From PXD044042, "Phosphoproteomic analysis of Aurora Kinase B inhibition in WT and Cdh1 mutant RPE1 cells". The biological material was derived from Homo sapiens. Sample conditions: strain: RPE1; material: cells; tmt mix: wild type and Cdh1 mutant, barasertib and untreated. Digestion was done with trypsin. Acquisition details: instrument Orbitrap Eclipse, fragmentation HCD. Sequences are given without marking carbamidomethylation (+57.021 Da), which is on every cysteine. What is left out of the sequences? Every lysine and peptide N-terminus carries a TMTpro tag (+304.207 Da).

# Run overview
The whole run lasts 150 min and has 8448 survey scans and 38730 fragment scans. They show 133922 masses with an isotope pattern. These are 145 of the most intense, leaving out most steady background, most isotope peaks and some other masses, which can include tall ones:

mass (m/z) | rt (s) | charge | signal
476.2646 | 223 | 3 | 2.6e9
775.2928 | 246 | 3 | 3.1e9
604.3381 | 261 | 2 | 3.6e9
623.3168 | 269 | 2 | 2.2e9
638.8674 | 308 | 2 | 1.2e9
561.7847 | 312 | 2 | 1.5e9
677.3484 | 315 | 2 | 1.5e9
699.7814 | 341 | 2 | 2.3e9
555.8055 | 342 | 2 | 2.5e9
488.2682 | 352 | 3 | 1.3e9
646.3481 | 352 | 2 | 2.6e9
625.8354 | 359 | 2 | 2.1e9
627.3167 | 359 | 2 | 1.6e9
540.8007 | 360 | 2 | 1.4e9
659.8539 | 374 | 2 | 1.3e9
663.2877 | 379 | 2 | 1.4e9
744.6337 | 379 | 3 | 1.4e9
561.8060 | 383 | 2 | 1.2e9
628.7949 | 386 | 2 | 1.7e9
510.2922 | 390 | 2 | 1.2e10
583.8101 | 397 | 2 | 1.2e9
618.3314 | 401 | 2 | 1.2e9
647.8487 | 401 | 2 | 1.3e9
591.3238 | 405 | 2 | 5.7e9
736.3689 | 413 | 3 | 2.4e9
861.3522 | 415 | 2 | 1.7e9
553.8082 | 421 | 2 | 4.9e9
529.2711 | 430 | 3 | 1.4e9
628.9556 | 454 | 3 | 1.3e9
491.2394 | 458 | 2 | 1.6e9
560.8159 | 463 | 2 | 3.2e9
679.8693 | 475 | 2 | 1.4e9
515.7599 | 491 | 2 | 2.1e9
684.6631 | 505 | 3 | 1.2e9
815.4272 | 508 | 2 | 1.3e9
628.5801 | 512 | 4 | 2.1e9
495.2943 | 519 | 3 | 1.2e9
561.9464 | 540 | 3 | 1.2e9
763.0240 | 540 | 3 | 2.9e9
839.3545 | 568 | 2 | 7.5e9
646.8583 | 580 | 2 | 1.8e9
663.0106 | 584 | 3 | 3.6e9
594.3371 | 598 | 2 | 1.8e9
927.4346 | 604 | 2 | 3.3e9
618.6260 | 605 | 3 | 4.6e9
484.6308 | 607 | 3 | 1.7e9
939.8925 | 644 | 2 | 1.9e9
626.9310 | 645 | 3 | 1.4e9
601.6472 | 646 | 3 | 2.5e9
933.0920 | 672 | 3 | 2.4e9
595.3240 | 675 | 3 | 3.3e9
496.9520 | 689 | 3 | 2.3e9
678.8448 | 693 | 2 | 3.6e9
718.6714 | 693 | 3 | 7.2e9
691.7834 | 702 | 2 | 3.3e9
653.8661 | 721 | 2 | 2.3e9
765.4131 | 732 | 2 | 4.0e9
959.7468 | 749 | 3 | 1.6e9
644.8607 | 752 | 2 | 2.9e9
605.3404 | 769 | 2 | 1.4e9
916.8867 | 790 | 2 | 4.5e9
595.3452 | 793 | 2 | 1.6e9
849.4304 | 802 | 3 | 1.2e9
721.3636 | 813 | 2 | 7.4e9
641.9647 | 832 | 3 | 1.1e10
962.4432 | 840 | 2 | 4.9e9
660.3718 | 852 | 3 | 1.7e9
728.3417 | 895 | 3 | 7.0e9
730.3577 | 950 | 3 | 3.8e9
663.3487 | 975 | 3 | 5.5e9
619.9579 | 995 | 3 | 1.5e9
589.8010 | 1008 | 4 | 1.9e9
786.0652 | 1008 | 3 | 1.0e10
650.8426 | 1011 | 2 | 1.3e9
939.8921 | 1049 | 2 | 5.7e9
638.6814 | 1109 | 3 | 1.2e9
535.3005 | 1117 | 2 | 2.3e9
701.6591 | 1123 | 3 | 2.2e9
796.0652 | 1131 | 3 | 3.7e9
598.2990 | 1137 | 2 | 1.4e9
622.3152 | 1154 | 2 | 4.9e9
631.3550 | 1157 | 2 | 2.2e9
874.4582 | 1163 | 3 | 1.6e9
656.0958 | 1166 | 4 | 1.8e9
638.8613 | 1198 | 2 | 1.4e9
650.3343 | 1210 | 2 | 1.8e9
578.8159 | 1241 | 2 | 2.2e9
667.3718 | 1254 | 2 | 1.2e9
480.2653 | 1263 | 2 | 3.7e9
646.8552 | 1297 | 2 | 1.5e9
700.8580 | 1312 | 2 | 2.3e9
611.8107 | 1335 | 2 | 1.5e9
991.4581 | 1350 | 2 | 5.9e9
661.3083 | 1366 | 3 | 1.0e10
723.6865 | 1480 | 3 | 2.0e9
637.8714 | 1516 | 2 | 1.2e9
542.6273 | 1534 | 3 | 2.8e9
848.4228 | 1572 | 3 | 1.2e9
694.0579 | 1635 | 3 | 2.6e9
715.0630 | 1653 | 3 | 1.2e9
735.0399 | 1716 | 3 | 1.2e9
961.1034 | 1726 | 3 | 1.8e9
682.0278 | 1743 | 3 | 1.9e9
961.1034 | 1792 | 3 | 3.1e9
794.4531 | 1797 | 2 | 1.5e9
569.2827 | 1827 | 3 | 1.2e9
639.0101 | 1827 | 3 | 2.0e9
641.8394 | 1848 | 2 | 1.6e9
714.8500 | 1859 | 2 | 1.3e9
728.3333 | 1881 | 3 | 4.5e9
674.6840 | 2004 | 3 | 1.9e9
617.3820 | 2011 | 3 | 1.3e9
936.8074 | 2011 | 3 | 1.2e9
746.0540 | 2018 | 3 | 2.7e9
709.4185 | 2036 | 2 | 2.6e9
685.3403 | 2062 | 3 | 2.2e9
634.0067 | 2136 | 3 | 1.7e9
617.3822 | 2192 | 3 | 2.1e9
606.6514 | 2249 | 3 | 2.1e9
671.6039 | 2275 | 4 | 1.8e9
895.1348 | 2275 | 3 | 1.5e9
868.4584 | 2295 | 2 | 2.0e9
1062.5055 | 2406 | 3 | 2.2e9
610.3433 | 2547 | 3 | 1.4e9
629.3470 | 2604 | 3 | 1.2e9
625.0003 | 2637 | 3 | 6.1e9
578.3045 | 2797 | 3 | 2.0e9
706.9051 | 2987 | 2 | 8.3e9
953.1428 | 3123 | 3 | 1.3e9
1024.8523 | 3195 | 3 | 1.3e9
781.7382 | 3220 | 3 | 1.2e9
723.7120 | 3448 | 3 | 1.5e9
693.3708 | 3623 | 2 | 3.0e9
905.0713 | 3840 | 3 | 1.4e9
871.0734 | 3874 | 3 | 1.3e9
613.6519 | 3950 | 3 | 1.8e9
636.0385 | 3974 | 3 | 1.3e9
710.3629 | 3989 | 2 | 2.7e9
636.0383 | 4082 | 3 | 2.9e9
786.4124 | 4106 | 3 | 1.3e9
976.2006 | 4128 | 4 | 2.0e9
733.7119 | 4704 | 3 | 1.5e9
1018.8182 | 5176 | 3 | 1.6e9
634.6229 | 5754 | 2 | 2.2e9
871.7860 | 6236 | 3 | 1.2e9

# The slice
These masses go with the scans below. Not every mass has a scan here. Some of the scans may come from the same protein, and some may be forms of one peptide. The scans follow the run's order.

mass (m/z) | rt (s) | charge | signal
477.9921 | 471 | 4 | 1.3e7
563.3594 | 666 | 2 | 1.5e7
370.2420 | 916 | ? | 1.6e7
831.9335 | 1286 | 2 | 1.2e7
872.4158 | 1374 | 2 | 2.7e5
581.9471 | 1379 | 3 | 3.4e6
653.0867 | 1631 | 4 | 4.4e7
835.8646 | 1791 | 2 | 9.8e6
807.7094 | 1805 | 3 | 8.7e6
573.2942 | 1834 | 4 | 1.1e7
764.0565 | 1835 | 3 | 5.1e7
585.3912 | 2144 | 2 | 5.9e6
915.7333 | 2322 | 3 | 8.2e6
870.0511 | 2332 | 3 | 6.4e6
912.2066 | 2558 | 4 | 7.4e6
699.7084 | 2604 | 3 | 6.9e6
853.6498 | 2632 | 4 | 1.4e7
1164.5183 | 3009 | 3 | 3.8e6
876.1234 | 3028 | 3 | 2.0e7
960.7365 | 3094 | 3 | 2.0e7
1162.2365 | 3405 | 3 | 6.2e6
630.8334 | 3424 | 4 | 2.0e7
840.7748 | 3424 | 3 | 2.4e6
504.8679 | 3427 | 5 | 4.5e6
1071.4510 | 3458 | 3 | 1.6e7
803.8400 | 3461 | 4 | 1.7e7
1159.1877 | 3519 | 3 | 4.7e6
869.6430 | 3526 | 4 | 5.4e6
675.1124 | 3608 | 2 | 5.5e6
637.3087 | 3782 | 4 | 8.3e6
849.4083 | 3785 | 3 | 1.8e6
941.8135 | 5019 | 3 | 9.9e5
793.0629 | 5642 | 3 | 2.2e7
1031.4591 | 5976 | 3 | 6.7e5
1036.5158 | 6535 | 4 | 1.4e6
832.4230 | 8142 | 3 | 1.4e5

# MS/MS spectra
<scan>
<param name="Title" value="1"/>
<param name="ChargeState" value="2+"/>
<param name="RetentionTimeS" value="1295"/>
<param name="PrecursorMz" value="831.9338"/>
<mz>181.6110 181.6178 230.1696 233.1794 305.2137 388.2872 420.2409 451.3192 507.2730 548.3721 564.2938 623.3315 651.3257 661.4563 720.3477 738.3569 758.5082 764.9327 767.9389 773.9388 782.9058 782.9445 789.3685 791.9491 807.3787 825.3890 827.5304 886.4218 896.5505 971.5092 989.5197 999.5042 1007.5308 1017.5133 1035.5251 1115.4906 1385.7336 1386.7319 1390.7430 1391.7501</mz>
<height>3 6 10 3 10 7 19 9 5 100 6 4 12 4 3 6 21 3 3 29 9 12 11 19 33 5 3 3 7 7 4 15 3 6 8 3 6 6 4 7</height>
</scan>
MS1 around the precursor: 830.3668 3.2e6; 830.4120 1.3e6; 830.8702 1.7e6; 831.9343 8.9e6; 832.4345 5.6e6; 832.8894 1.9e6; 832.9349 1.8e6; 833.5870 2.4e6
Assigned peaks: 305.2137 = tag ion, 420.2409 = b1, 451.3192 = y1, 507.2730 = b2, 548.3721 = y2, 564.2938 = b3, 623.3315 = a4, 651.3257 = b4, 661.4563 = y3, 720.3477 = b5-18, 738.3569 = b5, 758.5082 = y4, 782.9445 = precursor-98(2+), 807.3787 = b6-98, 827.5304 = y5-98, 1017.5133 = b8-98, 1115.4906 = b8
Leading candidate: DSGSSS[Phospho]PLPK
Match confidence: 99%
Protein: Glucocorticoid-induced transcript 1 protein (GLCCI1, Q86VQ1)

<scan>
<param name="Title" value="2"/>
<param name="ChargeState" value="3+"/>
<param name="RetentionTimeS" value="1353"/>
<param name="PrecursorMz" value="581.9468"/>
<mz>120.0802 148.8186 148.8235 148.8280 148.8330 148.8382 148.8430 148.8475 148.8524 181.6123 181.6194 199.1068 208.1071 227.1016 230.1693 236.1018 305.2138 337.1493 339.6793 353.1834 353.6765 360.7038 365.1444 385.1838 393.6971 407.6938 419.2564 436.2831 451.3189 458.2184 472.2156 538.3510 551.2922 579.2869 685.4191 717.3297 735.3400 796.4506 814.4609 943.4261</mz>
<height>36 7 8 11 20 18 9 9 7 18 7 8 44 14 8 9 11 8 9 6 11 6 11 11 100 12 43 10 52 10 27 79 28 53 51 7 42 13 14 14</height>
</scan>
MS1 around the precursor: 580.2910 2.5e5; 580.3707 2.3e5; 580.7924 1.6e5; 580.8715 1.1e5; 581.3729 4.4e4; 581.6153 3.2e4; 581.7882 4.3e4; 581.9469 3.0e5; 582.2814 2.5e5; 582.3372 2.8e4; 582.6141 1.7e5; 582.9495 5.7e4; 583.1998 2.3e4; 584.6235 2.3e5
Assigned peaks: 120.0802 = imm. F, 199.1068 = int. PE-28, 227.1016 = int. PE, 305.2138 = tag ion, 419.2564 = b1, 451.3189 = y1, 538.3510 = y2, 551.2922 = a2, 579.2869 = b2, 685.4191 = y3, 735.3400 = b4-98, 796.4506 = y4-18, 814.4609 = y4
Leading candidate: NCSS[Phospho]PEFSK
Match confidence: 80%
Lower-ranked matches: NCS[Phospho]SPEFSK (15%)
The site of the modification is ambiguous.
Protein: Copine-1 (CPNE1, Q99829)

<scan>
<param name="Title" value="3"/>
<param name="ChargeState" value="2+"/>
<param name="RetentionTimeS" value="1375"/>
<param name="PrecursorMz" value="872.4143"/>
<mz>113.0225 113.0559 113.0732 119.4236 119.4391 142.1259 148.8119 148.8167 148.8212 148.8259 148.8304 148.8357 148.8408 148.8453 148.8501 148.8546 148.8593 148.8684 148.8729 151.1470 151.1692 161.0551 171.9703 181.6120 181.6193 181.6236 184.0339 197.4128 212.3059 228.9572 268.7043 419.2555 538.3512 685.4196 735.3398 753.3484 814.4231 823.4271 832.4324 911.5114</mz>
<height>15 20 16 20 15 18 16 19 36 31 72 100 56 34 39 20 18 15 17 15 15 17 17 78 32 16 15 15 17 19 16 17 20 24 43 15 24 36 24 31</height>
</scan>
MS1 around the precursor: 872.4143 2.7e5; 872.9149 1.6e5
Assigned peaks: 419.2555 = b1, 538.3512 = y2, 685.4196 = y3, 735.3398 = b4-98, 823.4271 = precursor-98(2+), 911.5114 = y5
Leading candidate: NCSS[Phospho]PEFSK
Match confidence: 80%
Lower-ranked matches: NCS[Phospho]SPEFSK (20%)
The site of the modification is ambiguous.
Protein: Copine-1 (CPNE1, Q99829)

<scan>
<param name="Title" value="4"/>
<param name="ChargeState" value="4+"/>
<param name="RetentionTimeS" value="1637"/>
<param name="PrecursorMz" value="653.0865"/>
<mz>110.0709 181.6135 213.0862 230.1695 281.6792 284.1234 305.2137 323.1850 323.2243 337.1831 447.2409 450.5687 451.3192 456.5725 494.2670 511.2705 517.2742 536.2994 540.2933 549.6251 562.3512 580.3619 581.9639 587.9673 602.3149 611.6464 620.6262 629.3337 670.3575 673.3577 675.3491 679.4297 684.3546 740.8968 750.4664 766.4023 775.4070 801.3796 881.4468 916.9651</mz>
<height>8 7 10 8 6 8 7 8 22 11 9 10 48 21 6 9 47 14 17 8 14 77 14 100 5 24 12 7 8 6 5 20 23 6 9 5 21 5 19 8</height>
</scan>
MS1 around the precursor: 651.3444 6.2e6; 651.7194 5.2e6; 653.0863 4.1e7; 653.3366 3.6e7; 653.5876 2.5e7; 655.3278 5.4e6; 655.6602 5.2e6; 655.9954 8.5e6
Assigned peaks: none made
Leading candidate: unidentified

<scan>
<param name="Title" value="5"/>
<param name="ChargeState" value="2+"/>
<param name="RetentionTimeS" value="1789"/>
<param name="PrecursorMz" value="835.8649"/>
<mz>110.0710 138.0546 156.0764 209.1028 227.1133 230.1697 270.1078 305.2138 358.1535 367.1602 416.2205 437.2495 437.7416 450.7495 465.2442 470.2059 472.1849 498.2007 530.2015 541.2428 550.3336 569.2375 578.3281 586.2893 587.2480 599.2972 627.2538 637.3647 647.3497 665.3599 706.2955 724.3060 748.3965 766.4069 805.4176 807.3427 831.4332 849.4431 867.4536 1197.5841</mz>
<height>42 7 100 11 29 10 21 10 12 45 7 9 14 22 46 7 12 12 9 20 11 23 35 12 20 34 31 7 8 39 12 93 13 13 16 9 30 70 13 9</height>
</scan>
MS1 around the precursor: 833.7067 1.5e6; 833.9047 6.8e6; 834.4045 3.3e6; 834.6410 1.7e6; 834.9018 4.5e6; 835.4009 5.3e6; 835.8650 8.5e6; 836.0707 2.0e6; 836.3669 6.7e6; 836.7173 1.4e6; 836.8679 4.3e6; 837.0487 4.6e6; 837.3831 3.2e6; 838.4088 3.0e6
Assigned peaks: none made
Leading candidate: no peptide assigned

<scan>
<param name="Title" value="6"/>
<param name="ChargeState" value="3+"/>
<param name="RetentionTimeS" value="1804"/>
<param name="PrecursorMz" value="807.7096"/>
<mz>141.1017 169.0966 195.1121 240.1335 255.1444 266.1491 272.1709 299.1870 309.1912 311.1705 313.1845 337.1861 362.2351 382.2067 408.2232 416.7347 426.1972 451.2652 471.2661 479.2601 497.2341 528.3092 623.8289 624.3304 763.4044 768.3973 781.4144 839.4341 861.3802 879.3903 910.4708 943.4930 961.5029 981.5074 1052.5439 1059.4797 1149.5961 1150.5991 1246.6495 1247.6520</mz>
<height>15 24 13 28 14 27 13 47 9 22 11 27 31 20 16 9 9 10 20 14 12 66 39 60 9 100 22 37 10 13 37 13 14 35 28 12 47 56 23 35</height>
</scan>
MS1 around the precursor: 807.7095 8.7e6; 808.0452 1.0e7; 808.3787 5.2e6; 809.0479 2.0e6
Assigned peaks: 141.1017 = int. PA-28, 169.0966 = int. PA, 195.1121 = int. PP, 240.1335 = int. PAA, 255.1444 = y2-17, 266.1491 = int. PPA, 272.1709 = y2, 311.1705 = int. PAAA, 337.1861 = int. PPAA, 362.2351 = b1, 382.2067 = int. PAAAA, 408.2232 = int. PPAAA, 426.1972 = int. PAEQ, 471.2661 = y4, 479.2601 = int. PPAAAA, 497.2341 = int. PAEQA, 528.3092 = b3-98, 623.8289 = y13(2+), 624.3304 = y13(2+) 13C, 768.3973 = y7, 839.4341 = y8, 879.3903 = b6-98, 910.4708 = y9, 981.5074 = y10, 1052.5439 = y11, 1149.5961 = y12, 1150.5991 = y12 13C, 1246.6495 = y13, 1247.6520 = y13 13C
Leading candidate: GPS[Phospho]PSS[Phospho]PTPPAAAAPAEQAPR
Match confidence: 70%
Lower-ranked matches: GPS[Phospho]PS[Phospho]SPTPPAAAAPAEQAPR (20%)
The site of the modification is ambiguous.
Protein: Glucocorticoid-induced transcript 1 protein (GLCCI1, Q86VQ1)

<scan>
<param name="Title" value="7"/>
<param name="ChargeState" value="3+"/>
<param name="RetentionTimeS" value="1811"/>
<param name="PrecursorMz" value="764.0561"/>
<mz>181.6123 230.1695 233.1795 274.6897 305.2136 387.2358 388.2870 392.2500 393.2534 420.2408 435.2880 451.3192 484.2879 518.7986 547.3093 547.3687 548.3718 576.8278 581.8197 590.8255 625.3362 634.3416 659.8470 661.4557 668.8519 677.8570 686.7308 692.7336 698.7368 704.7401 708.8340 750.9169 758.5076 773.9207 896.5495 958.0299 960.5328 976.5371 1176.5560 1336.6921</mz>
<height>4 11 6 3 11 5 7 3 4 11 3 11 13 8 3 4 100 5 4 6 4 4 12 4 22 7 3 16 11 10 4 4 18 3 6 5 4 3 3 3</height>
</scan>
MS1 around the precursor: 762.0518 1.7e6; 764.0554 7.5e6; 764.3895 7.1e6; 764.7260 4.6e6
Against scan 1, the neutral mass is about 627.29 Da heavier. Shared peaks include scan 1's b1, y1, y2, y3 and y4.
Assigned peaks: 274.6897 = y2(2+), 305.2136 = tag ion, 392.2500 = a1, 420.2408 = b1, 451.3192 = y1, 484.2879 = b3(2+), 518.7986 = b4-98(2+), 547.3093 = b5-98(2+), 548.3718 = y2, 590.8255 = b6-98(2+), 634.3416 = b7-98(2+), 661.4557 = y3, 758.5076 = y4
Leading candidate: DKDS[Phospho]GSSS[Phospho]PLPK
Match confidence: 95%
Protein: Glucocorticoid-induced transcript 1 protein (GLCCI1, Q86VQ1)

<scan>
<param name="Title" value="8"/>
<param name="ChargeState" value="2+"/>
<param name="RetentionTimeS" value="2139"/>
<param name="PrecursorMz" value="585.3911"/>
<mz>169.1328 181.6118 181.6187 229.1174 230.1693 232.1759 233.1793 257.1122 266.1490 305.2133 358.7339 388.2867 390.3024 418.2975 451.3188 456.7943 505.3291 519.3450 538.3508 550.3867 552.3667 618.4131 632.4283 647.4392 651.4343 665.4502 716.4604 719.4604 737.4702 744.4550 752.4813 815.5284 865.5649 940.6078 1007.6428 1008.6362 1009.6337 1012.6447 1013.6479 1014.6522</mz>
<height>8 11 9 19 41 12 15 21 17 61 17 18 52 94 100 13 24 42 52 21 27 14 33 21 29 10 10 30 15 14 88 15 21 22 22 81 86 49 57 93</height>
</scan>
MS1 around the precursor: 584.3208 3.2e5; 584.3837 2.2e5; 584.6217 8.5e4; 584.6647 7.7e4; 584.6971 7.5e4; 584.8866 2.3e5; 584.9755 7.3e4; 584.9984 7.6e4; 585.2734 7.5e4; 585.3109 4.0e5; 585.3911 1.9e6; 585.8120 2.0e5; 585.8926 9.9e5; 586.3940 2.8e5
Assigned peaks: none made
Leading candidate: no reliable match

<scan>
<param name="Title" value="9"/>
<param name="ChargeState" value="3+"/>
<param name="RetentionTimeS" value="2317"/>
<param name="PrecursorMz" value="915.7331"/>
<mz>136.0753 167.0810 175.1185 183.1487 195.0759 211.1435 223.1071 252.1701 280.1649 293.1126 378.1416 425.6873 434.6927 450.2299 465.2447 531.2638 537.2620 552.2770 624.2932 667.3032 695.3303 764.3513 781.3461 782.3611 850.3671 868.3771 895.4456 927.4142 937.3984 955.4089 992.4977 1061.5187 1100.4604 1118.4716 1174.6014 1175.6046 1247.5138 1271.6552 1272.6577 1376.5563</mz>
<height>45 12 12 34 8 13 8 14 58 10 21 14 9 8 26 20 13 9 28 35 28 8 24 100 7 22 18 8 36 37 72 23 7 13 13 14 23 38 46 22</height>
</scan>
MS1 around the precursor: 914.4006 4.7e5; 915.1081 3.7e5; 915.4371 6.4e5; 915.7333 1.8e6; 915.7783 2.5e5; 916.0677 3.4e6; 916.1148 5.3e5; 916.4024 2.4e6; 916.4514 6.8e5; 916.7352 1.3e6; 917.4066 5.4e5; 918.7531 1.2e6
Assigned peaks: 136.0753 = imm. Y, 175.1185 = y1, 183.1487 = int. PL-28, 211.1435 = int. PL, 293.1126 = int. YE, 378.1416 = int. PLS[Phospho], 450.2299 = y4, 465.2447 = b1, 531.2638 = y11-98(2+), 537.2620 = y5, 552.2770 = b2, 624.2932 = y6, 667.3032 = b3, 695.3303 = y7, 764.3513 = y8-18, 781.3461 = b4, 782.3611 = y8, 850.3671 = b5-18, 868.3771 = b5, 895.4456 = y9, 927.4142 = a6, 937.3984 = b6-18, 955.4089 = b6, 992.4977 = y10, 1061.5187 = y11-98, 1100.4604 = b7-18, 1118.4716 = b7, 1174.6014 = y12-98, 1175.6046 = y12-98 13C, 1247.5138 = b8, 1271.6552 = y13-98, 1272.6577 = y13-98 13C, 1376.5563 = b9
Leading candidate: CSDNSSYEEPLS[Phospho]PISASSSTSR
Match confidence: 99%
Protein: Polyhomeotic-like protein 2 (PHC2, Q8IXK0)

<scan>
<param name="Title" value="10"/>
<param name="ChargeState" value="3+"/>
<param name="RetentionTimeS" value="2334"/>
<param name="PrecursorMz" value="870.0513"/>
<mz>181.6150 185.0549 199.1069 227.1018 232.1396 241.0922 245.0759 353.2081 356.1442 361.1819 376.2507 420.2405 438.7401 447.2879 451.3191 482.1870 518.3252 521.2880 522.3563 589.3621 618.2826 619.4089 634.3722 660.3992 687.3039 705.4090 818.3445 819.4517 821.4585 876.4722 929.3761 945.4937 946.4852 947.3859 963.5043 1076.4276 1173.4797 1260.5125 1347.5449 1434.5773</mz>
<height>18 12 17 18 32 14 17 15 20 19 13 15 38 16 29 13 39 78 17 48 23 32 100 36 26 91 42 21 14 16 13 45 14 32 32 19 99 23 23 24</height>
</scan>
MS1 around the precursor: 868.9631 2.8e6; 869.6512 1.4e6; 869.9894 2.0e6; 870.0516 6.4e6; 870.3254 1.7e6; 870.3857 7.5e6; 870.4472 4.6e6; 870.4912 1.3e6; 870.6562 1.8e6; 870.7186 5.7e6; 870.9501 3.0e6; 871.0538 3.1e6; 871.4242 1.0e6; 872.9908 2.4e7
Assigned peaks: 199.1069 = int. PE-28, 227.1018 = int. PE, 232.1396 = y2, 356.1442 = int. PEE, 361.1819 = y3, 521.2880 = b2, 618.2826 = y6, 634.3722 = b3, 687.3039 = y7-98, 705.4090 = b4, 818.3445 = y8-98, 819.4517 = b5, 876.4722 = b6, 945.4937 = b7-18, 946.4852 = b7-17, 947.3859 = y9-98, 963.5043 = b7, 1076.4276 = y10-98, 1173.4797 = y11-98, 1260.5125 = y12-98, 1347.5449 = y13-98, 1434.5773 = y14-98
Leading candidate: TDLANGSLSSSPEEMS[Phospho]GAEEGR
Match confidence: 99%
Protein: DDB1- and CUL4-associated factor 8 (DCAF8, Q5TAQ9)

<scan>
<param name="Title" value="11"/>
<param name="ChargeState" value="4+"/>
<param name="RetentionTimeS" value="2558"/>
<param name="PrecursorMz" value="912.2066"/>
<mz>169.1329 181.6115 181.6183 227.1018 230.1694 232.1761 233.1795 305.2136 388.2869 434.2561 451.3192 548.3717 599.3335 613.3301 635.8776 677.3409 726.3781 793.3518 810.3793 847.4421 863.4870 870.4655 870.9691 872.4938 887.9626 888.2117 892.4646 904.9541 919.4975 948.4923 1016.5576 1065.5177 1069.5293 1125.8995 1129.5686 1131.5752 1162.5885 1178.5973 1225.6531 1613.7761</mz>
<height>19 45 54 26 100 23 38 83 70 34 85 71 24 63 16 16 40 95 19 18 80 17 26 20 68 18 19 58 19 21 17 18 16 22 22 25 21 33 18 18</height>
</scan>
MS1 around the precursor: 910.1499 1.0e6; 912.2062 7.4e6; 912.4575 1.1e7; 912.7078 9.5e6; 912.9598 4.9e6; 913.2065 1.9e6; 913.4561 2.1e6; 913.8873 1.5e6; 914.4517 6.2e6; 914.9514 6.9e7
Assigned peaks: none made
Leading candidate: unassigned

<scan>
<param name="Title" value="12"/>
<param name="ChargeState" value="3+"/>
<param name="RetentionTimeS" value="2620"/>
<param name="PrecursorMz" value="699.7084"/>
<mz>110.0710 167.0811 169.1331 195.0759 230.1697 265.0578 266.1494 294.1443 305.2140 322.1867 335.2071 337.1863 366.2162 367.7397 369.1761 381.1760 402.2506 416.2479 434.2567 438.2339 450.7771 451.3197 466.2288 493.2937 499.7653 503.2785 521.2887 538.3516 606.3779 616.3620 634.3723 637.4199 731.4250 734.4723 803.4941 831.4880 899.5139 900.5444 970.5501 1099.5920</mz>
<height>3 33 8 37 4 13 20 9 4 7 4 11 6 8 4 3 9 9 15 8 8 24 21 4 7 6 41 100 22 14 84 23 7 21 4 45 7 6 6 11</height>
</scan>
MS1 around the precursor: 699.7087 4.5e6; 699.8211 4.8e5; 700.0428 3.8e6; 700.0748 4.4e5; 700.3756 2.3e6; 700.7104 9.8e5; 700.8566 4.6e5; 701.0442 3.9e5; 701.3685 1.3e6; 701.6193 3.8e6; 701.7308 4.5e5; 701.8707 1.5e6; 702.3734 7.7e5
Assigned peaks: 265.0578 = int. PS[Phospho], 266.1494 = int. PPA, 305.2140 = tag ion, 337.1863 = int. PPAA, 367.7397 = y4(2+), 369.1761 = int. PAAE, 402.2506 = y5-98(2+), 434.2567 = b1, 450.7771 = y6-98(2+), 451.3197 = y1, 466.2288 = int. PPAAE, 493.2937 = a2, 499.7653 = y6(2+), 503.2785 = b2-18, 521.2887 = b2, 538.3516 = y2, 606.3779 = a3, 616.3620 = b3-18, 634.3723 = b3, 637.4199 = y3, 731.4250 = b4, 734.4723 = y4, 803.4941 = y5-98, 899.5139 = b6, 900.5444 = y6-98, 970.5501 = b7, 1099.5920 = b8
Leading candidate: ESLPPAAEPS[Phospho]PVSK
Match confidence: 99%
Protein: p21-activated protein kinase-interacting protein 1 (PAK1IP1, Q9NWT1)

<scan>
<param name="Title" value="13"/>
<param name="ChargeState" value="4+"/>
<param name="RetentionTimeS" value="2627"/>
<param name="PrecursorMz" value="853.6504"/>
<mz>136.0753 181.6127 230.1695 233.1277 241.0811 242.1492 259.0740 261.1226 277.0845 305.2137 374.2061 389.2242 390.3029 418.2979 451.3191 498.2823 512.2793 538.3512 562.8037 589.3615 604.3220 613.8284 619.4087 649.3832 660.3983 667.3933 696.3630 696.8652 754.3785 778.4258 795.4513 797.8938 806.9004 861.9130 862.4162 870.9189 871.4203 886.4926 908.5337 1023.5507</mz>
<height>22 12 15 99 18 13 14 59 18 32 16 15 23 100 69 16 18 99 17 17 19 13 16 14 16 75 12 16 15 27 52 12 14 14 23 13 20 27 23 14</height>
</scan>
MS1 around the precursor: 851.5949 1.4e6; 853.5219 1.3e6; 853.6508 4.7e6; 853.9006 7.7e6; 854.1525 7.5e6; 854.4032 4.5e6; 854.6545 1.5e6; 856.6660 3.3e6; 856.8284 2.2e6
Assigned peaks: 136.0753 = imm. Y, 233.1277 = int. PY-28, 242.1492 = int. LQ, 259.0740 = int. EM[Oxidation]-18, 261.1226 = int. PY, 277.0845 = int. EM[Oxidation], 305.2137 = tag ion, 374.2061 = int. PYL, 389.2242 = y4-18(2+), 390.3029 = a1, 418.2979 = b1, 451.3191 = y1, 512.2793 = b6(2+), 538.3512 = y2, 562.8037 = b7(2+), 604.3220 = b8-98(2+), 649.3832 = y3-18, 667.3933 = y3, 778.4258 = y4-17, 795.4513 = y4, 870.9189 = b13-98(2+), 871.4203 = b13-98(2+) 13C, 886.4926 = b5, 908.5337 = y5, 1023.5507 = b6
Leading candidate: LPQQDHTT[Phospho]TTDSEM[Oxidation]EEPYLQESK
Match confidence: 45%
Lower-ranked matches: LPQQDHTTTTDS[Phospho]EM[Oxidation]EEPYLQESK (20%); LPQQDHTTTT[Phospho]DSEM[Oxidation]EEPYLQESK (10%); LPQQDHTTT[Phospho]TDSEM[Oxidation]EEPYLQESK (10%)
The site of the modification is ambiguous.
Protein: Polyhomeotic-like protein 2 (PHC2, Q8IXK0)

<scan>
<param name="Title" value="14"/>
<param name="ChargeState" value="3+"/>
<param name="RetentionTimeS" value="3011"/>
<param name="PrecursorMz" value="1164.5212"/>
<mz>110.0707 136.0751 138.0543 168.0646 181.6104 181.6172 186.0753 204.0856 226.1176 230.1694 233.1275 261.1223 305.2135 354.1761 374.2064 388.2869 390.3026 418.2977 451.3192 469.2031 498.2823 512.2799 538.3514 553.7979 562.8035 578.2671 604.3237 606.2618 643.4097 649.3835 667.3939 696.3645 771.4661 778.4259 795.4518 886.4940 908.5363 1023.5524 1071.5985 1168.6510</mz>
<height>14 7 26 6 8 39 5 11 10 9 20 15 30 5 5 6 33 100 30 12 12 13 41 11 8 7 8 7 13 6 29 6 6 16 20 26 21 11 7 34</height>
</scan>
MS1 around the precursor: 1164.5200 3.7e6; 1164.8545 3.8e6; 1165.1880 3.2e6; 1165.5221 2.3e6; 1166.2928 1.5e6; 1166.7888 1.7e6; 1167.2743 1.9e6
Assigned peaks: 110.0707 = imm. H, 136.0751 = imm. Y, 226.1176 = int. PQ, 233.1275 = int. PY-28, 261.1223 = int. PY, 305.2135 = tag ion, 354.1761 = int. PQQ, 374.2064 = int. PYL, 390.3026 = a1, 418.2977 = b1, 451.3192 = y1, 469.2031 = int. PQQD, 512.2799 = b6(2+), 538.3514 = y2, 553.7979 = b7-98(2+), 604.3237 = b8-98(2+), 606.2618 = int. PQQDH, 643.4097 = b3, 649.3835 = y3-18, 667.3939 = y3, 771.4661 = b4, 778.4259 = y4-17, 795.4518 = y4, 886.4940 = b5, 908.5363 = y5, 1023.5524 = b6, 1071.5985 = y6, 1168.6510 = y7
Leading candidate: LPQQDHT[Phospho]TTTDS[Phospho]EM[Oxidation]EEPYLQESK
Match confidence: 25%
Lower-ranked matches: LPQQDHTT[Phospho]TTDS[Phospho]EM[Oxidation]EEPYLQESK (20%); LPQQDHT[Phospho]TTT[Phospho]DSEM[Oxidation]EEPYLQESK (15%); LPQQDHTT[Phospho]TT[Phospho]DSEM[Oxidation]EEPYLQESK (10%)
The site of the modification is ambiguous.
Protein: Polyhomeotic-like protein 2 (PHC2, Q8IXK0), if the peptide is right

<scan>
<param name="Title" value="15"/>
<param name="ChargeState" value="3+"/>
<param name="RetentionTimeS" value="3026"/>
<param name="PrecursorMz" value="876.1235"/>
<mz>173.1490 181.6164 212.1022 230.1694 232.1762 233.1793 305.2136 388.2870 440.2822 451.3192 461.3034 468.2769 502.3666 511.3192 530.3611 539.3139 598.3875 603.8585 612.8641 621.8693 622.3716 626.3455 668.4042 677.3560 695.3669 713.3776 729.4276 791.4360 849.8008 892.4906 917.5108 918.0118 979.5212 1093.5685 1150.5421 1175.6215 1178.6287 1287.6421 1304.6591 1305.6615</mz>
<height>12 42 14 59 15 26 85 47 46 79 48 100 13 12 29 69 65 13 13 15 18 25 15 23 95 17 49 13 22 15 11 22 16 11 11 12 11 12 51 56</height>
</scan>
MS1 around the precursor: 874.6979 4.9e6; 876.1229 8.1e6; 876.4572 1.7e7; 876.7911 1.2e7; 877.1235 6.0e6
Assigned peaks: 212.1022 = int. PN, 305.2136 = tag ion, 440.2822 = a1, 451.3192 = y1, 468.2769 = b1, 502.3666 = int. PK-28, 511.3192 = a2, 530.3611 = int. PK, 539.3139 = b2, 598.3875 = y2, 612.8641 = b6-98(2+), 626.3455 = b3, 695.3669 = b4-98, 729.4276 = y3, 892.4906 = y4, 917.5108 = y10(2+), 918.0118 = y10(2+) 13C, 979.5212 = y5, 1093.5685 = y6, 1287.6421 = y8-17, 1304.6591 = y8, 1305.6615 = b6-17
Leading candidate: YASS[Phospho]PKPNNSYMFK
Match confidence: 99%
Protein: Glucocorticoid-induced transcript 1 protein (GLCCI1, Q86VQ1)

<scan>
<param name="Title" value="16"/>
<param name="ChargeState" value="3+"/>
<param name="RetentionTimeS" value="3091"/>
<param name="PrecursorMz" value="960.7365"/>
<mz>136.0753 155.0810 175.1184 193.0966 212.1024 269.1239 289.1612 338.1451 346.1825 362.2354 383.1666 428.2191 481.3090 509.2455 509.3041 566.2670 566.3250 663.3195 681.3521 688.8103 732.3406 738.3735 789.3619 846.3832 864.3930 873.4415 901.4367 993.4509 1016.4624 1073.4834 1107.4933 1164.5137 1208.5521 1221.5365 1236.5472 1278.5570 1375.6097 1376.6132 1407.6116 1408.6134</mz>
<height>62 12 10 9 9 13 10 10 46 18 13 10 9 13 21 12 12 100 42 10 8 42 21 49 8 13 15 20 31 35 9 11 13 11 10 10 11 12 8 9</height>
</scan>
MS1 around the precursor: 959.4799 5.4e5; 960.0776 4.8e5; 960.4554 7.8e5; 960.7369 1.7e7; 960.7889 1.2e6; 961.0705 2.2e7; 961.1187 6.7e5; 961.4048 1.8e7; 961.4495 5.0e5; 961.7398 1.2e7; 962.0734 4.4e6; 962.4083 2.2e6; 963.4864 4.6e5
Assigned peaks: none made
Leading candidate: no reliable match

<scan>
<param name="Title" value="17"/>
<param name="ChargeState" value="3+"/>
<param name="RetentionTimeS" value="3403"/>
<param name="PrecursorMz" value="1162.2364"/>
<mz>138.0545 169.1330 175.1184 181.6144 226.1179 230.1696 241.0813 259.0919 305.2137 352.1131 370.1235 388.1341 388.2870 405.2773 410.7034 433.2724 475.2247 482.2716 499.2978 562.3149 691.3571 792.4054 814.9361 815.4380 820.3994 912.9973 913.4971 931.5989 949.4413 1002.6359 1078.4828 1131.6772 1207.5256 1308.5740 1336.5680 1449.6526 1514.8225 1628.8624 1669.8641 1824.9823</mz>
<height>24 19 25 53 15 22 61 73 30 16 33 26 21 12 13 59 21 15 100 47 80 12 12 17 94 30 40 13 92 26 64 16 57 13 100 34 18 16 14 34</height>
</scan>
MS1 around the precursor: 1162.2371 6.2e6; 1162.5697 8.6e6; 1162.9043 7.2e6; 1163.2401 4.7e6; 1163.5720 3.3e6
Assigned peaks: 175.1184 = y1, 226.1179 = int. PQ, 241.0813 = int. EE-18, 259.0919 = int. EE, 305.2137 = tag ion, 370.1235 = int. EEE-18, 388.1341 = int. EEE, 405.2773 = a1, 433.2724 = b1, 482.2716 = y4-17, 499.2978 = y4, 562.3149 = b2, 691.3571 = b3, 792.4054 = a4, 814.9361 = y12-98(2+), 815.4380 = y12-98(2+) 13C, 820.3994 = b4, 912.9973 = y14-98(2+), 913.4971 = y14-98(2+) 13C, 931.5989 = y5, 949.4413 = b5, 1002.6359 = y6, 1078.4828 = b6, 1131.6772 = y7, 1207.5256 = b7, 1308.5740 = a8, 1336.5680 = b8, 1449.6526 = b9, 1514.8225 = y11-98, 1628.8624 = y12-98, 1824.9823 = y14-98
Leading candidate: QEEEEEEELLPVNGS[Phospho]QEEAKPQVR
Match confidence: 99%
Protein: Podocalyxin-like protein 2 (PODXL2, Q9NZ53)

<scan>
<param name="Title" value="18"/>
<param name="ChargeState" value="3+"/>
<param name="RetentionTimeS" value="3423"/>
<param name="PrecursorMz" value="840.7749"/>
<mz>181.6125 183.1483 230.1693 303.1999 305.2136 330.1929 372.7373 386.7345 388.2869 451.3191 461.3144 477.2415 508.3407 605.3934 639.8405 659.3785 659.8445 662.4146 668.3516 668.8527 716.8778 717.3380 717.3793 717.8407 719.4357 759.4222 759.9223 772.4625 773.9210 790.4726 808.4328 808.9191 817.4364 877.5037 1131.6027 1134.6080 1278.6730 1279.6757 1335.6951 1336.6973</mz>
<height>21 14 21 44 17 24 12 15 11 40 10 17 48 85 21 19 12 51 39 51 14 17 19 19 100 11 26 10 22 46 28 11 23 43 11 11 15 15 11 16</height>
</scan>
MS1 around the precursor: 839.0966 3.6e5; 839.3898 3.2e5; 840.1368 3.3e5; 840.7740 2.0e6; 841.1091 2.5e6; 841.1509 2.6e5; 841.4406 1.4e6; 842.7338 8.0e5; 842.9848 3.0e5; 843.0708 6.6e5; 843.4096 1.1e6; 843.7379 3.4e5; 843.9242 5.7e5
Assigned peaks: 303.1999 = y3(2+), 305.2136 = tag ion, 330.1929 = b3-98(2+), 386.7345 = b4-98(2+), 451.3191 = y1, 461.3144 = b1, 477.2415 = b5-18(2+), 508.3407 = y2, 605.3934 = y3, 639.8405 = b9-98(2+), 659.3785 = b3-98, 662.4146 = y4, 668.3516 = b10-98(2+), 668.8527 = b10-98(2+) 13C, 716.8778 = b11-98(2+), 717.3380 = b10(2+), 717.3793 = b11-98(2+) 13C, 717.8407 = b10(2+) 13C, 719.4357 = y5, 772.4625 = b4-98, 790.4726 = y6, 877.5037 = y7, 1278.6730 = b9-98, 1279.6757 = b9-98 13C, 1335.6951 = b10-98, 1336.6973 = b10-98 13C
Leading candidate: RES[Phospho]LTSFGNGPLSAGGPGK
Match confidence: 99%
Protein: Inositol 1,4,5-trisphosphate-gated calcium channel ITPR1 (ITPR1, Q14643)

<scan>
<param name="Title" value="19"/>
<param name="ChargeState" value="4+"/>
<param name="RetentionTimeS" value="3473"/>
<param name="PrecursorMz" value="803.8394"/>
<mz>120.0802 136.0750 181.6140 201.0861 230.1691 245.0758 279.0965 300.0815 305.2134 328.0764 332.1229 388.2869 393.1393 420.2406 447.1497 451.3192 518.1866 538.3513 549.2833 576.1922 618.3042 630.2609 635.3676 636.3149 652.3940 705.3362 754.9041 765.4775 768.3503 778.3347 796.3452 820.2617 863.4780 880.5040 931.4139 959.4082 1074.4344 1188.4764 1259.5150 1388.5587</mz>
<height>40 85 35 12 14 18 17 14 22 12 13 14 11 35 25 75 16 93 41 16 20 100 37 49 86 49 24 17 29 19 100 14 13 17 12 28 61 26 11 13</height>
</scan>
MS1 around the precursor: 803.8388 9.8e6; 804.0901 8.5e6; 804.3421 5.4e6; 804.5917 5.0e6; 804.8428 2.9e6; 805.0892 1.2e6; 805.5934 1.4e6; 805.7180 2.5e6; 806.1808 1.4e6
Assigned peaks: 120.0802 = imm. F, 136.0750 = imm. Y, 201.0861 = int. AE, 245.0758 = int. DE, 279.0965 = int. YD, 305.2134 = tag ion, 393.1393 = int. YDN, 420.2406 = b1, 451.3192 = y1, 538.3513 = y2, 549.2833 = b2, 618.3042 = b3-18, 635.3676 = y3-17, 636.3149 = b3, 652.3940 = y3, 765.4775 = y4, 768.3503 = a4, 778.3347 = b4-18, 796.3452 = b4, 863.4780 = y5-17, 880.5040 = y5, 931.4139 = a5, 959.4082 = b5, 1074.4344 = b6, 1188.4764 = b7, 1259.5150 = b8, 1388.5587 = b9
Leading candidate: DESCYDNAEAAFS[Phospho]DDEEDLNSK
Match confidence: 99%
Protein: Integrator complex subunit 3 (INTS3, Q68E01)

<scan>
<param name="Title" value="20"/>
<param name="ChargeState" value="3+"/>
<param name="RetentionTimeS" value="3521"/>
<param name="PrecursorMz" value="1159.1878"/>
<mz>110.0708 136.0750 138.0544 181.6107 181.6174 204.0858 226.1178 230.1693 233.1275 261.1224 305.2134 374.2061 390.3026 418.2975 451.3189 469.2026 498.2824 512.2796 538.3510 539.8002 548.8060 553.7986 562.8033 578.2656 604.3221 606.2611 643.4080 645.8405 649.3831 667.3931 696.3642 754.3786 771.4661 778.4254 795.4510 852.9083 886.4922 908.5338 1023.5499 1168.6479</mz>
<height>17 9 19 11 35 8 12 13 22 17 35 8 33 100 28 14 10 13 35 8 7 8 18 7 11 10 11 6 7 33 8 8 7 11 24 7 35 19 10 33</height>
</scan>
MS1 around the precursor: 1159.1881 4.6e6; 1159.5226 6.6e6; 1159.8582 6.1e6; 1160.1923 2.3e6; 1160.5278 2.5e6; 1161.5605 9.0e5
Assigned peaks: 110.0708 = imm. H, 136.0750 = imm. Y, 226.1178 = int. PQ, 233.1275 = int. PY-28, 261.1224 = int. PY, 305.2134 = tag ion, 374.2061 = int. PYL, 390.3026 = a1, 418.2975 = b1, 451.3189 = y1, 469.2026 = int. PQQD, 512.2796 = b6(2+), 538.3510 = y2, 553.7986 = b7-18(2+), 562.8033 = b7(2+), 604.3221 = b8-98(2+), 606.2611 = int. PQQDH, 643.4080 = b3, 649.3831 = y3-18, 667.3931 = y3, 771.4661 = b4, 778.4254 = y4-17, 795.4510 = y4, 886.4922 = b5, 908.5338 = y5, 1023.5499 = b6, 1168.6479 = y7
Leading candidate: LPQQDHTT[Phospho]TTDS[Phospho]EMEEPYLQESK
Match confidence: 25%
Lower-ranked matches: LPQQDHT[Phospho]TTTDS[Phospho]EMEEPYLQESK (20%); LPQQDHTT[Phospho]TT[Phospho]DSEMEEPYLQESK (15%); LPQQDHT[Phospho]TTT[Phospho]DSEMEEPYLQESK (10%)
The site of the modification is ambiguous.
Protein: Polyhomeotic-like protein 2 (PHC2, Q8IXK0), if the peptide is right

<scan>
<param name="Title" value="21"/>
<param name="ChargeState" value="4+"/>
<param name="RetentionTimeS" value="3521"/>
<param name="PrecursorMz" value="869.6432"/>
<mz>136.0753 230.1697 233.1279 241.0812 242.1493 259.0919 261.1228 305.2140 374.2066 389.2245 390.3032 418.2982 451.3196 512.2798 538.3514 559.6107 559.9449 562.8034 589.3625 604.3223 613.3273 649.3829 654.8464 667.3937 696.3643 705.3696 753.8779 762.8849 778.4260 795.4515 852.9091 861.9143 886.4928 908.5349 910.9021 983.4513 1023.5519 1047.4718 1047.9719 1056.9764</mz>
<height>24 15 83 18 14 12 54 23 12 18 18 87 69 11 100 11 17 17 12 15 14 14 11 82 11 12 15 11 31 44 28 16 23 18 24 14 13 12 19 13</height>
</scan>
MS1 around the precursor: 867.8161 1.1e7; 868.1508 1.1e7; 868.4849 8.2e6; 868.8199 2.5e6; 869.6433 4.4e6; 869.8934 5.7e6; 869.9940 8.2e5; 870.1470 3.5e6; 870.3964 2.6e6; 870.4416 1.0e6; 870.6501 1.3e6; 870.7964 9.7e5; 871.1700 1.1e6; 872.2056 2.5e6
Assigned peaks: 136.0753 = imm. Y, 233.1279 = int. PY-28, 241.0812 = int. EE-18, 242.1493 = int. LQ, 259.0919 = int. EE, 261.1228 = int. PY, 305.2140 = tag ion, 374.2066 = int. PYL, 389.2245 = y4-18(2+), 390.3032 = a1, 418.2982 = b1, 451.3196 = y1, 512.2798 = b6(2+), 538.3514 = y2, 562.8034 = b7(2+), 604.3223 = b8-98(2+), 649.3829 = y3-18, 654.8464 = b9-98(2+), 667.3937 = y3, 705.3696 = b10-98(2+), 762.8849 = b11-98(2+), 778.4260 = y4-17, 795.4515 = y4, 886.4928 = b5, 908.5349 = y5, 910.9021 = b13-98(2+), 1023.5519 = b6
Leading candidate: LPQQDHTT[Phospho]TTDS[Phospho]EMEEPYLQESK
Match confidence: 40%
Lower-ranked matches: LPQQDHTTT[Phospho]TDS[Phospho]EMEEPYLQESK (30%); LPQQDHT[Phospho]TTTDS[Phospho]EMEEPYLQESK (10%); LPQQDHTTTT[Phospho]DS[Phospho]EMEEPYLQESK (5%)
The site of the modification is ambiguous.
Protein: Polyhomeotic-like protein 2 (PHC2, Q8IXK0)

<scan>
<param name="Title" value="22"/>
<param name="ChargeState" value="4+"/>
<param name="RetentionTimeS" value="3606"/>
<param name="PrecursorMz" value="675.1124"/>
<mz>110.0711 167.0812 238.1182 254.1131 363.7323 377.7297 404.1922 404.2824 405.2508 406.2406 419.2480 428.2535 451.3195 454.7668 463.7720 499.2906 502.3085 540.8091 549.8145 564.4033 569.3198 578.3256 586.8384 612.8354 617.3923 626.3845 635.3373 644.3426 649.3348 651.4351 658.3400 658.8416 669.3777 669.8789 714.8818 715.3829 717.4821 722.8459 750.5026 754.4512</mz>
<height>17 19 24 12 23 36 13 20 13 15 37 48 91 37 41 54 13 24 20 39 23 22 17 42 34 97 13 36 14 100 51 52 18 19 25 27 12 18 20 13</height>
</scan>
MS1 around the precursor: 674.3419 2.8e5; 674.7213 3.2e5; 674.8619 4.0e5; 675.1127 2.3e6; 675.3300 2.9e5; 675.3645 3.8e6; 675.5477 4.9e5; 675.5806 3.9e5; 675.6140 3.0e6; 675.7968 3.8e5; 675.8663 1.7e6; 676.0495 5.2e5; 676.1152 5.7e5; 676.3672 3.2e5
Assigned peaks: none made
Leading candidate: none found

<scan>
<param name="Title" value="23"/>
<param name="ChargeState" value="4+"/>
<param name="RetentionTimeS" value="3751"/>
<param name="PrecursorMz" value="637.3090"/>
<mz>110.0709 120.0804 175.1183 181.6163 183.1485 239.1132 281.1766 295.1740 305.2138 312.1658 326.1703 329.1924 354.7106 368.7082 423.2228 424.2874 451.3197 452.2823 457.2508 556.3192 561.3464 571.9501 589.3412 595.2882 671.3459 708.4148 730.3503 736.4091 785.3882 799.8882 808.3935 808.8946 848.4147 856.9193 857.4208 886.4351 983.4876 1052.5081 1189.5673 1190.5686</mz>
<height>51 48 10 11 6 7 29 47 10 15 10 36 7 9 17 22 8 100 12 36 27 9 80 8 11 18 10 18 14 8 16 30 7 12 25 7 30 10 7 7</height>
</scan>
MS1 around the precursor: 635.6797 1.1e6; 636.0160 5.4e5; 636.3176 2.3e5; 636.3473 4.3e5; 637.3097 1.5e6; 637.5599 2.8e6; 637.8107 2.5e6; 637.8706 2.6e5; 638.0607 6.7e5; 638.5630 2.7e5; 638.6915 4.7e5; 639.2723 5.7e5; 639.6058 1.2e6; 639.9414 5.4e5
Assigned peaks: 110.0709 = imm. H, 120.0804 = imm. F, 175.1183 = y1, 239.1132 = int. TH, 295.1740 = b2(2+), 305.2138 = tag ion, 312.1658 = y3-17, 326.1703 = int. PLD, 329.1924 = y3, 368.7082 = b3(2+), 423.2228 = int. PPLD, 424.2874 = a1, 452.2823 = b1, 457.2508 = y4, 556.3192 = y5, 561.3464 = a2, 589.3412 = b2, 595.2882 = y11-98(2+), 671.3459 = y6, 708.4148 = a3, 736.4091 = b3, 785.3882 = y7, 808.3935 = y15-98(2+), 808.8946 = y15-98(2+) 13C, 856.9193 = y16-98(2+), 857.4208 = y16-98(2+) 13C, 886.4351 = y8, 983.4876 = y9, 1052.5081 = y10-98, 1189.5673 = y11-98, 1190.5686 = y11-98 13C
Leading candidate: FHFPPLDTHS[Phospho]PTNDVQPGR
Match confidence: 99%
Protein: ETS translocation variant 3 (ETV3, P41162)

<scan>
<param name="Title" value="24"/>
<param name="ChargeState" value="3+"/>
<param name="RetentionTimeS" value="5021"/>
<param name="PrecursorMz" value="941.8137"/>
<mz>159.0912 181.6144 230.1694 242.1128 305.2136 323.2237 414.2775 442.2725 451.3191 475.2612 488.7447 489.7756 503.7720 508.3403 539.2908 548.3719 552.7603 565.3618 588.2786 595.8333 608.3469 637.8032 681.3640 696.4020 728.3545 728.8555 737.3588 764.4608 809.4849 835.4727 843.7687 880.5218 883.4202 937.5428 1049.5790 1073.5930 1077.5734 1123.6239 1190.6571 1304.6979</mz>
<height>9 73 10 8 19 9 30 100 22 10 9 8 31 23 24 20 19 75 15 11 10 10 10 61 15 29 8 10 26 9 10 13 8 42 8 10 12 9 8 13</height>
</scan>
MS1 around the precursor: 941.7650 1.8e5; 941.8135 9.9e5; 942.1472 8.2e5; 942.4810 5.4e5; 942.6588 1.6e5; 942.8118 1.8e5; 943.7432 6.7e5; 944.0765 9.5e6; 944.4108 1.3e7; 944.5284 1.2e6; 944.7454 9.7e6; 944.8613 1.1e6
Assigned peaks: 159.0912 = imm. W, 242.1128 = int. PGS, 305.2136 = tag ion, 414.2775 = a1, 442.2725 = b1, 451.3191 = y1, 475.2612 = b7-98(2+), 503.7720 = b8-98(2+), 508.3403 = y2, 539.2908 = b9-98(2+), 552.7603 = b8(2+), 565.3618 = y3, 588.2786 = b9(2+), 595.8333 = b10-98(2+), 608.3469 = b3-98, 681.3640 = b12-98(2+), 696.4020 = y4, 809.4849 = y5, 835.4727 = b5-98, 880.5218 = y6, 937.5428 = y7, 1077.5734 = b9-98, 1123.6239 = y8, 1190.6571 = b10-98, 1304.6979 = b11-98
Leading candidate: HPS[Phospho]LNGGGALNGPGSWGALMGGK
Match confidence: 99%
Protein: Podocalyxin-like protein 2 (PODXL2, Q9NZ53)

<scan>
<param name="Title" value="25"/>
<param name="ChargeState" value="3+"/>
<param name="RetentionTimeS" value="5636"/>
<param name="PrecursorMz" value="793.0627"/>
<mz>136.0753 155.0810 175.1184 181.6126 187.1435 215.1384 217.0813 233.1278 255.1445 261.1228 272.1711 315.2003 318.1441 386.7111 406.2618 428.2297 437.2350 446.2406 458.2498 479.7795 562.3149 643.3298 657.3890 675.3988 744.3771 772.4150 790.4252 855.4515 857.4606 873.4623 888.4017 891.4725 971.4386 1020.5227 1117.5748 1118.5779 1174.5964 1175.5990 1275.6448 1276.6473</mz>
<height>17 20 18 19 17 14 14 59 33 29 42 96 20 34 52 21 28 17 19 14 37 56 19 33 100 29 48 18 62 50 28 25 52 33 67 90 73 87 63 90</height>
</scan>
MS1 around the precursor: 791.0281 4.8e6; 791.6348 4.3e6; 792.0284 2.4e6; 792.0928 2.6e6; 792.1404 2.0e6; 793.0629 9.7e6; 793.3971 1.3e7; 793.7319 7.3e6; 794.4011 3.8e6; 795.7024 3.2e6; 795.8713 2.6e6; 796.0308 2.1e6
Assigned peaks: 136.0753 = imm. Y, 155.0810 = int. GP, 175.1184 = y1, 187.1435 = int. TI-28, 215.1384 = int. TI, 217.0813 = int. DT, 233.1278 = int. PY-28, 255.1445 = y2-17, 261.1228 = int. PY, 272.1711 = y2, 318.1441 = int. GPY, 406.2618 = b1, 458.2498 = y3, 562.3149 = b3-98, 643.3298 = y5, 675.3988 = b4-98, 744.3771 = y6, 790.4252 = b5-98, 857.4606 = y7, 888.4017 = b5, 891.4725 = b6-98, 971.4386 = b6-18, 1020.5227 = y8, 1117.5748 = y9, 1118.5779 = y9 13C, 1174.5964 = y10, 1175.5990 = y10 13C, 1275.6448 = y11, 1276.6473 = y11 13C
Leading candidate: TSS[Phospho]LDTITGPYLTGQWPR
Match confidence: 55%
Lower-ranked matches: TS[Phospho]SLDTITGPYLTGQWPR (40%)
The site of the modification is ambiguous.
Protein: Glucocorticoid-induced transcript 1 protein (GLCCI1, Q86VQ1)

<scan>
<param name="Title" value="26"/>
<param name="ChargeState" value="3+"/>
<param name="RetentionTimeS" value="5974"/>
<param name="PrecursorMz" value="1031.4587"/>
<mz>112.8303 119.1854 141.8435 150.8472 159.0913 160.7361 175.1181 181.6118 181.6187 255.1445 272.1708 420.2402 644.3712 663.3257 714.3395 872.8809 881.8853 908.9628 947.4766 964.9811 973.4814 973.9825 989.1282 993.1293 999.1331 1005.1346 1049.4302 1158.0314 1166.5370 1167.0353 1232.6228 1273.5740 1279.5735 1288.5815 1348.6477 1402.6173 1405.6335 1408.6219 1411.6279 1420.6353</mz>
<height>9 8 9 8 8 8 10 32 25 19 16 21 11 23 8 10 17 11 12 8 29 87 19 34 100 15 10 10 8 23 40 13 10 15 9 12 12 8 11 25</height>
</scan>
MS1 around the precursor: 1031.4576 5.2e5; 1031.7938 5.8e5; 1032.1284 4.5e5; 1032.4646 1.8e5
Assigned peaks: 159.0913 = imm. W, 175.1181 = y1, 255.1445 = y2-17, 272.1708 = y2, 420.2402 = b1, 644.3712 = y6, 663.3257 = b3, 881.8853 = b13-98(2+), 908.9628 = y16(2+), 947.4766 = y9, 973.4814 = y17(2+), 1049.4302 = b7-98, 1166.5370 = y21-98(2+), 1232.6228 = y11
Leading candidate: DQDS[Phospho]SDDERALEDWVSSETSALPR
Match confidence: 45%
Lower-ranked matches: DQDSS[Phospho]DDERALEDWVSSETSALPR (40%)
The site of the modification is ambiguous.
Protein: DDB1- and CUL4-associated factor 8 (DCAF8, Q5TAQ9)

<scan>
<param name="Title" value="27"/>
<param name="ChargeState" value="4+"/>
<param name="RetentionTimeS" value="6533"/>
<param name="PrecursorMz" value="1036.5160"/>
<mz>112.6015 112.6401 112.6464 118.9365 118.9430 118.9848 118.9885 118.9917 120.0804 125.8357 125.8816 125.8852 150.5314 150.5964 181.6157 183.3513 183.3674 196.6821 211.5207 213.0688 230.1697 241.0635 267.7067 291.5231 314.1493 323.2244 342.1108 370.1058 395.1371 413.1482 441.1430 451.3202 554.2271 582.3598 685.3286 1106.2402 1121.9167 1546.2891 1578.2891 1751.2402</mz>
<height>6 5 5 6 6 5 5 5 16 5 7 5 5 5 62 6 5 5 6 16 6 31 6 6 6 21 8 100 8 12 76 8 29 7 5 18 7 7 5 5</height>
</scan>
Assigned peaks: none made
Leading candidate: no reliable match

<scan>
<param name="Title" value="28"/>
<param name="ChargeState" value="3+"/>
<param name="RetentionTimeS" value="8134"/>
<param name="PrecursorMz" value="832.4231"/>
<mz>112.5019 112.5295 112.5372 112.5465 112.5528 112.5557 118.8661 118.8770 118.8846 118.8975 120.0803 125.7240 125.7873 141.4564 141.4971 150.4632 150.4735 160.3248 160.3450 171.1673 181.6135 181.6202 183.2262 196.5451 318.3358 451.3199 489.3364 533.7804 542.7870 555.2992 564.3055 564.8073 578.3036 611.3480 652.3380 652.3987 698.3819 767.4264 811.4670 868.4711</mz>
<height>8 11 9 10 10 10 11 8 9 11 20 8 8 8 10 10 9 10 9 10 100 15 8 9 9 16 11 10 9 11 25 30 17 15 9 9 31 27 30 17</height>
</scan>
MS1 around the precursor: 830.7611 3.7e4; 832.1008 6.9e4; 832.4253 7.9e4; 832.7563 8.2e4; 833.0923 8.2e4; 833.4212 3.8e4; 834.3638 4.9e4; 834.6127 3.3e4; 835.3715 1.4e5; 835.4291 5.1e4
Assigned peaks: 120.0803 = imm. F, 451.3199 = y1, 489.3364 = b2, 611.3480 = y2, 652.3987 = b3, 698.3819 = y3, 767.4264 = b4, 811.4670 = y4, 868.4711 = b5
Leading candidate: ALYDTFS[Phospho]AFGNILSCK
Match confidence: 95%
Protein: Polyadenylate-binding protein 1 (PABPC1, P11940) (or a close relative)

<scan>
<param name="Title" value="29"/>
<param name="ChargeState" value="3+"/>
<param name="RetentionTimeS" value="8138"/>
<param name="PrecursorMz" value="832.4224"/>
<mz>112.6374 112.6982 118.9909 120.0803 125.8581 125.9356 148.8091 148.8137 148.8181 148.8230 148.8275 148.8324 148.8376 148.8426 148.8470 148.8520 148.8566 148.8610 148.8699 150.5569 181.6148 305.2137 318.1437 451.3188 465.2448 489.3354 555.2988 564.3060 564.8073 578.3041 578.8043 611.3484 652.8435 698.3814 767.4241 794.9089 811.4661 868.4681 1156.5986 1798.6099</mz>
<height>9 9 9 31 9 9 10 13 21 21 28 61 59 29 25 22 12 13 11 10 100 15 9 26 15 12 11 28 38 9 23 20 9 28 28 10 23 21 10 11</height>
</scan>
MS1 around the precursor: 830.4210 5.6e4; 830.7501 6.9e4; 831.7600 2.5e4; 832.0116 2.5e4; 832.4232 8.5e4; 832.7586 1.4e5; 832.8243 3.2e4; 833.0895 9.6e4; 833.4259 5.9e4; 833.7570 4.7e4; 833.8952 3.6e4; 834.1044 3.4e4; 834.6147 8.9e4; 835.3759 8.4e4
The same precursor as scan 28 and at about the same time. Recurring here: scan 28's b2, b4, b5, y1, y2, y3 and y4.
Assigned peaks: 120.0803 = imm. F, 305.2137 = tag ion, 451.3188 = y1, 489.3354 = b2, 611.3484 = y2, 698.3814 = y3, 767.4241 = b4, 811.4661 = y4, 868.4681 = b5
Leading candidate: ALYDTFS[Phospho]AFGNILSCK
Match confidence: 85%
Protein: Polyadenylate-binding protein 1 (PABPC1, P11940) (or a close relative)

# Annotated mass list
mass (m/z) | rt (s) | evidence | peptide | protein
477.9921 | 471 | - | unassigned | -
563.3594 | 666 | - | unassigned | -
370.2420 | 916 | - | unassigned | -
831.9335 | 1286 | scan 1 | DSGSSS[Phospho]PLPK | GLCCI1
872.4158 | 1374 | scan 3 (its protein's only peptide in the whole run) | NCSS[Phospho]PEFSK (site uncertain) | CPNE1 (rests on one peptide)
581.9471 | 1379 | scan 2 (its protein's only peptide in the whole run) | NCSS[Phospho]PEFSK (site uncertain) | CPNE1 (rests on one peptide)
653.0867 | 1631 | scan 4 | unassigned | -
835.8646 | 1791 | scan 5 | unassigned | -
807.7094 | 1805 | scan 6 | GPS[Phospho]PSS[Phospho]PTPPAAAAPAEQAPR (site uncertain) | GLCCI1
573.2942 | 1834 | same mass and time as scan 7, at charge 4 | DKDS[Phospho]GSSS[Phospho]PLPK | GLCCI1
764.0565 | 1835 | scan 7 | DKDS[Phospho]GSSS[Phospho]PLPK | GLCCI1
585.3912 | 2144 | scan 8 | unassigned | -
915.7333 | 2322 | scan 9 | CSDNSSYEEPLS[Phospho]PISASSSTSR | PHC2
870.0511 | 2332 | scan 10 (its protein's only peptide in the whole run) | TDLANGSLSSSPEEMS[Phospho]GAEEGR | DCAF8 (rests on one peptide)
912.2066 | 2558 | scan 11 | unassigned | -
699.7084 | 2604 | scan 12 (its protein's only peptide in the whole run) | ESLPPAAEPS[Phospho]PVSK | PAK1IP1 (rests on one peptide)
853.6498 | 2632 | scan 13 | LPQQDHTT[Phospho]TTDSEM[Oxidation]EEPYLQESK (site uncertain) | PHC2
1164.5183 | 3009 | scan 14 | LPQQDHT[Phospho]TTTDS[Phospho]EM[Oxidation]EEPYLQESK (only a guess) | PHC2, if the peptide is right
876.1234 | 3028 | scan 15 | YASS[Phospho]PKPNNSYMFK | GLCCI1
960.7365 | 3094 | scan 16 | unassigned | -
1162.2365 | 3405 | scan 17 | QEEEEEEELLPVNGS[Phospho]QEEAKPQVR | PODXL2
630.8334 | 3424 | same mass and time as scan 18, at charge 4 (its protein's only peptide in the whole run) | RES[Phospho]LTSFGNGPLSAGGPGK | ITPR1 (rests on one peptide)
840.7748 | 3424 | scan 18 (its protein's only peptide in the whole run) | RES[Phospho]LTSFGNGPLSAGGPGK | ITPR1 (rests on one peptide)
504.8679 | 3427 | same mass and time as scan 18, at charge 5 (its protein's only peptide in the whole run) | RES[Phospho]LTSFGNGPLSAGGPGK | ITPR1 (rests on one peptide)
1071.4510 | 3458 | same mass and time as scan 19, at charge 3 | DESCYDNAEAAFS[Phospho]DDEEDLNSK | INTS3
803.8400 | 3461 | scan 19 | DESCYDNAEAAFS[Phospho]DDEEDLNSK | INTS3
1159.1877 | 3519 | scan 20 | LPQQDHTT[Phospho]TTDS[Phospho]EMEEPYLQESK (only a guess) | PHC2, if the peptide is right
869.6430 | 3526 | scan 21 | LPQQDHTT[Phospho]TTDS[Phospho]EMEEPYLQESK (site uncertain) | PHC2
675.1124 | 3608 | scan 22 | unassigned | -
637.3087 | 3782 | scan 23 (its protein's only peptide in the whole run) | FHFPPLDTHS[Phospho]PTNDVQPGR | ETV3 (rests on one peptide)
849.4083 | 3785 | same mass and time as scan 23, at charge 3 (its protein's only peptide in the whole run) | FHFPPLDTHS[Phospho]PTNDVQPGR | ETV3 (rests on one peptide)
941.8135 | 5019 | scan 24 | HPS[Phospho]LNGGGALNGPGSWGALMGGK | PODXL2
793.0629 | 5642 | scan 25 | TSS[Phospho]LDTITGPYLTGQWPR (site uncertain) | GLCCI1
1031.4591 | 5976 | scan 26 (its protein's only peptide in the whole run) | DQDS[Phospho]SDDERALEDWVSSETSALPR (site uncertain) | DCAF8 (rests on one peptide)
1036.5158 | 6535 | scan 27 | unassigned | -
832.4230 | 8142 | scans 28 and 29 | ALYDTFS[Phospho]AFGNILSCK | PABPC1 (or a close relative)

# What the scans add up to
- Scans 1, 6, 7, 15 and 25: 5 peptides of Glucocorticoid-induced transcript 1 protein (GLCCI1, Q86VQ1). These scans cover residues 103-123, 170-187 and 391-416 of its 547 residues.
- Scans 9, 13 and 21: 2 peptides of Polyhomeotic-like protein 2 (PHC2, Q8IXK0). These scans cover residues 610-632 and 740-761 of its 858 residues. Scans 14 and 20 may belong here too.
- Scans 10 and 26: 2 peptides of DDB1- and CUL4-associated factor 8 (DCAF8, Q5TAQ9). These scans cover residues 12-33 and 126-149 of its 597 residues.
- Scans 17 and 24: 2 peptides of Podocalyxin-like protein 2 (PODXL2, Q9NZ53). These scans cover residues 181-204 and 568-590 of its 605 residues.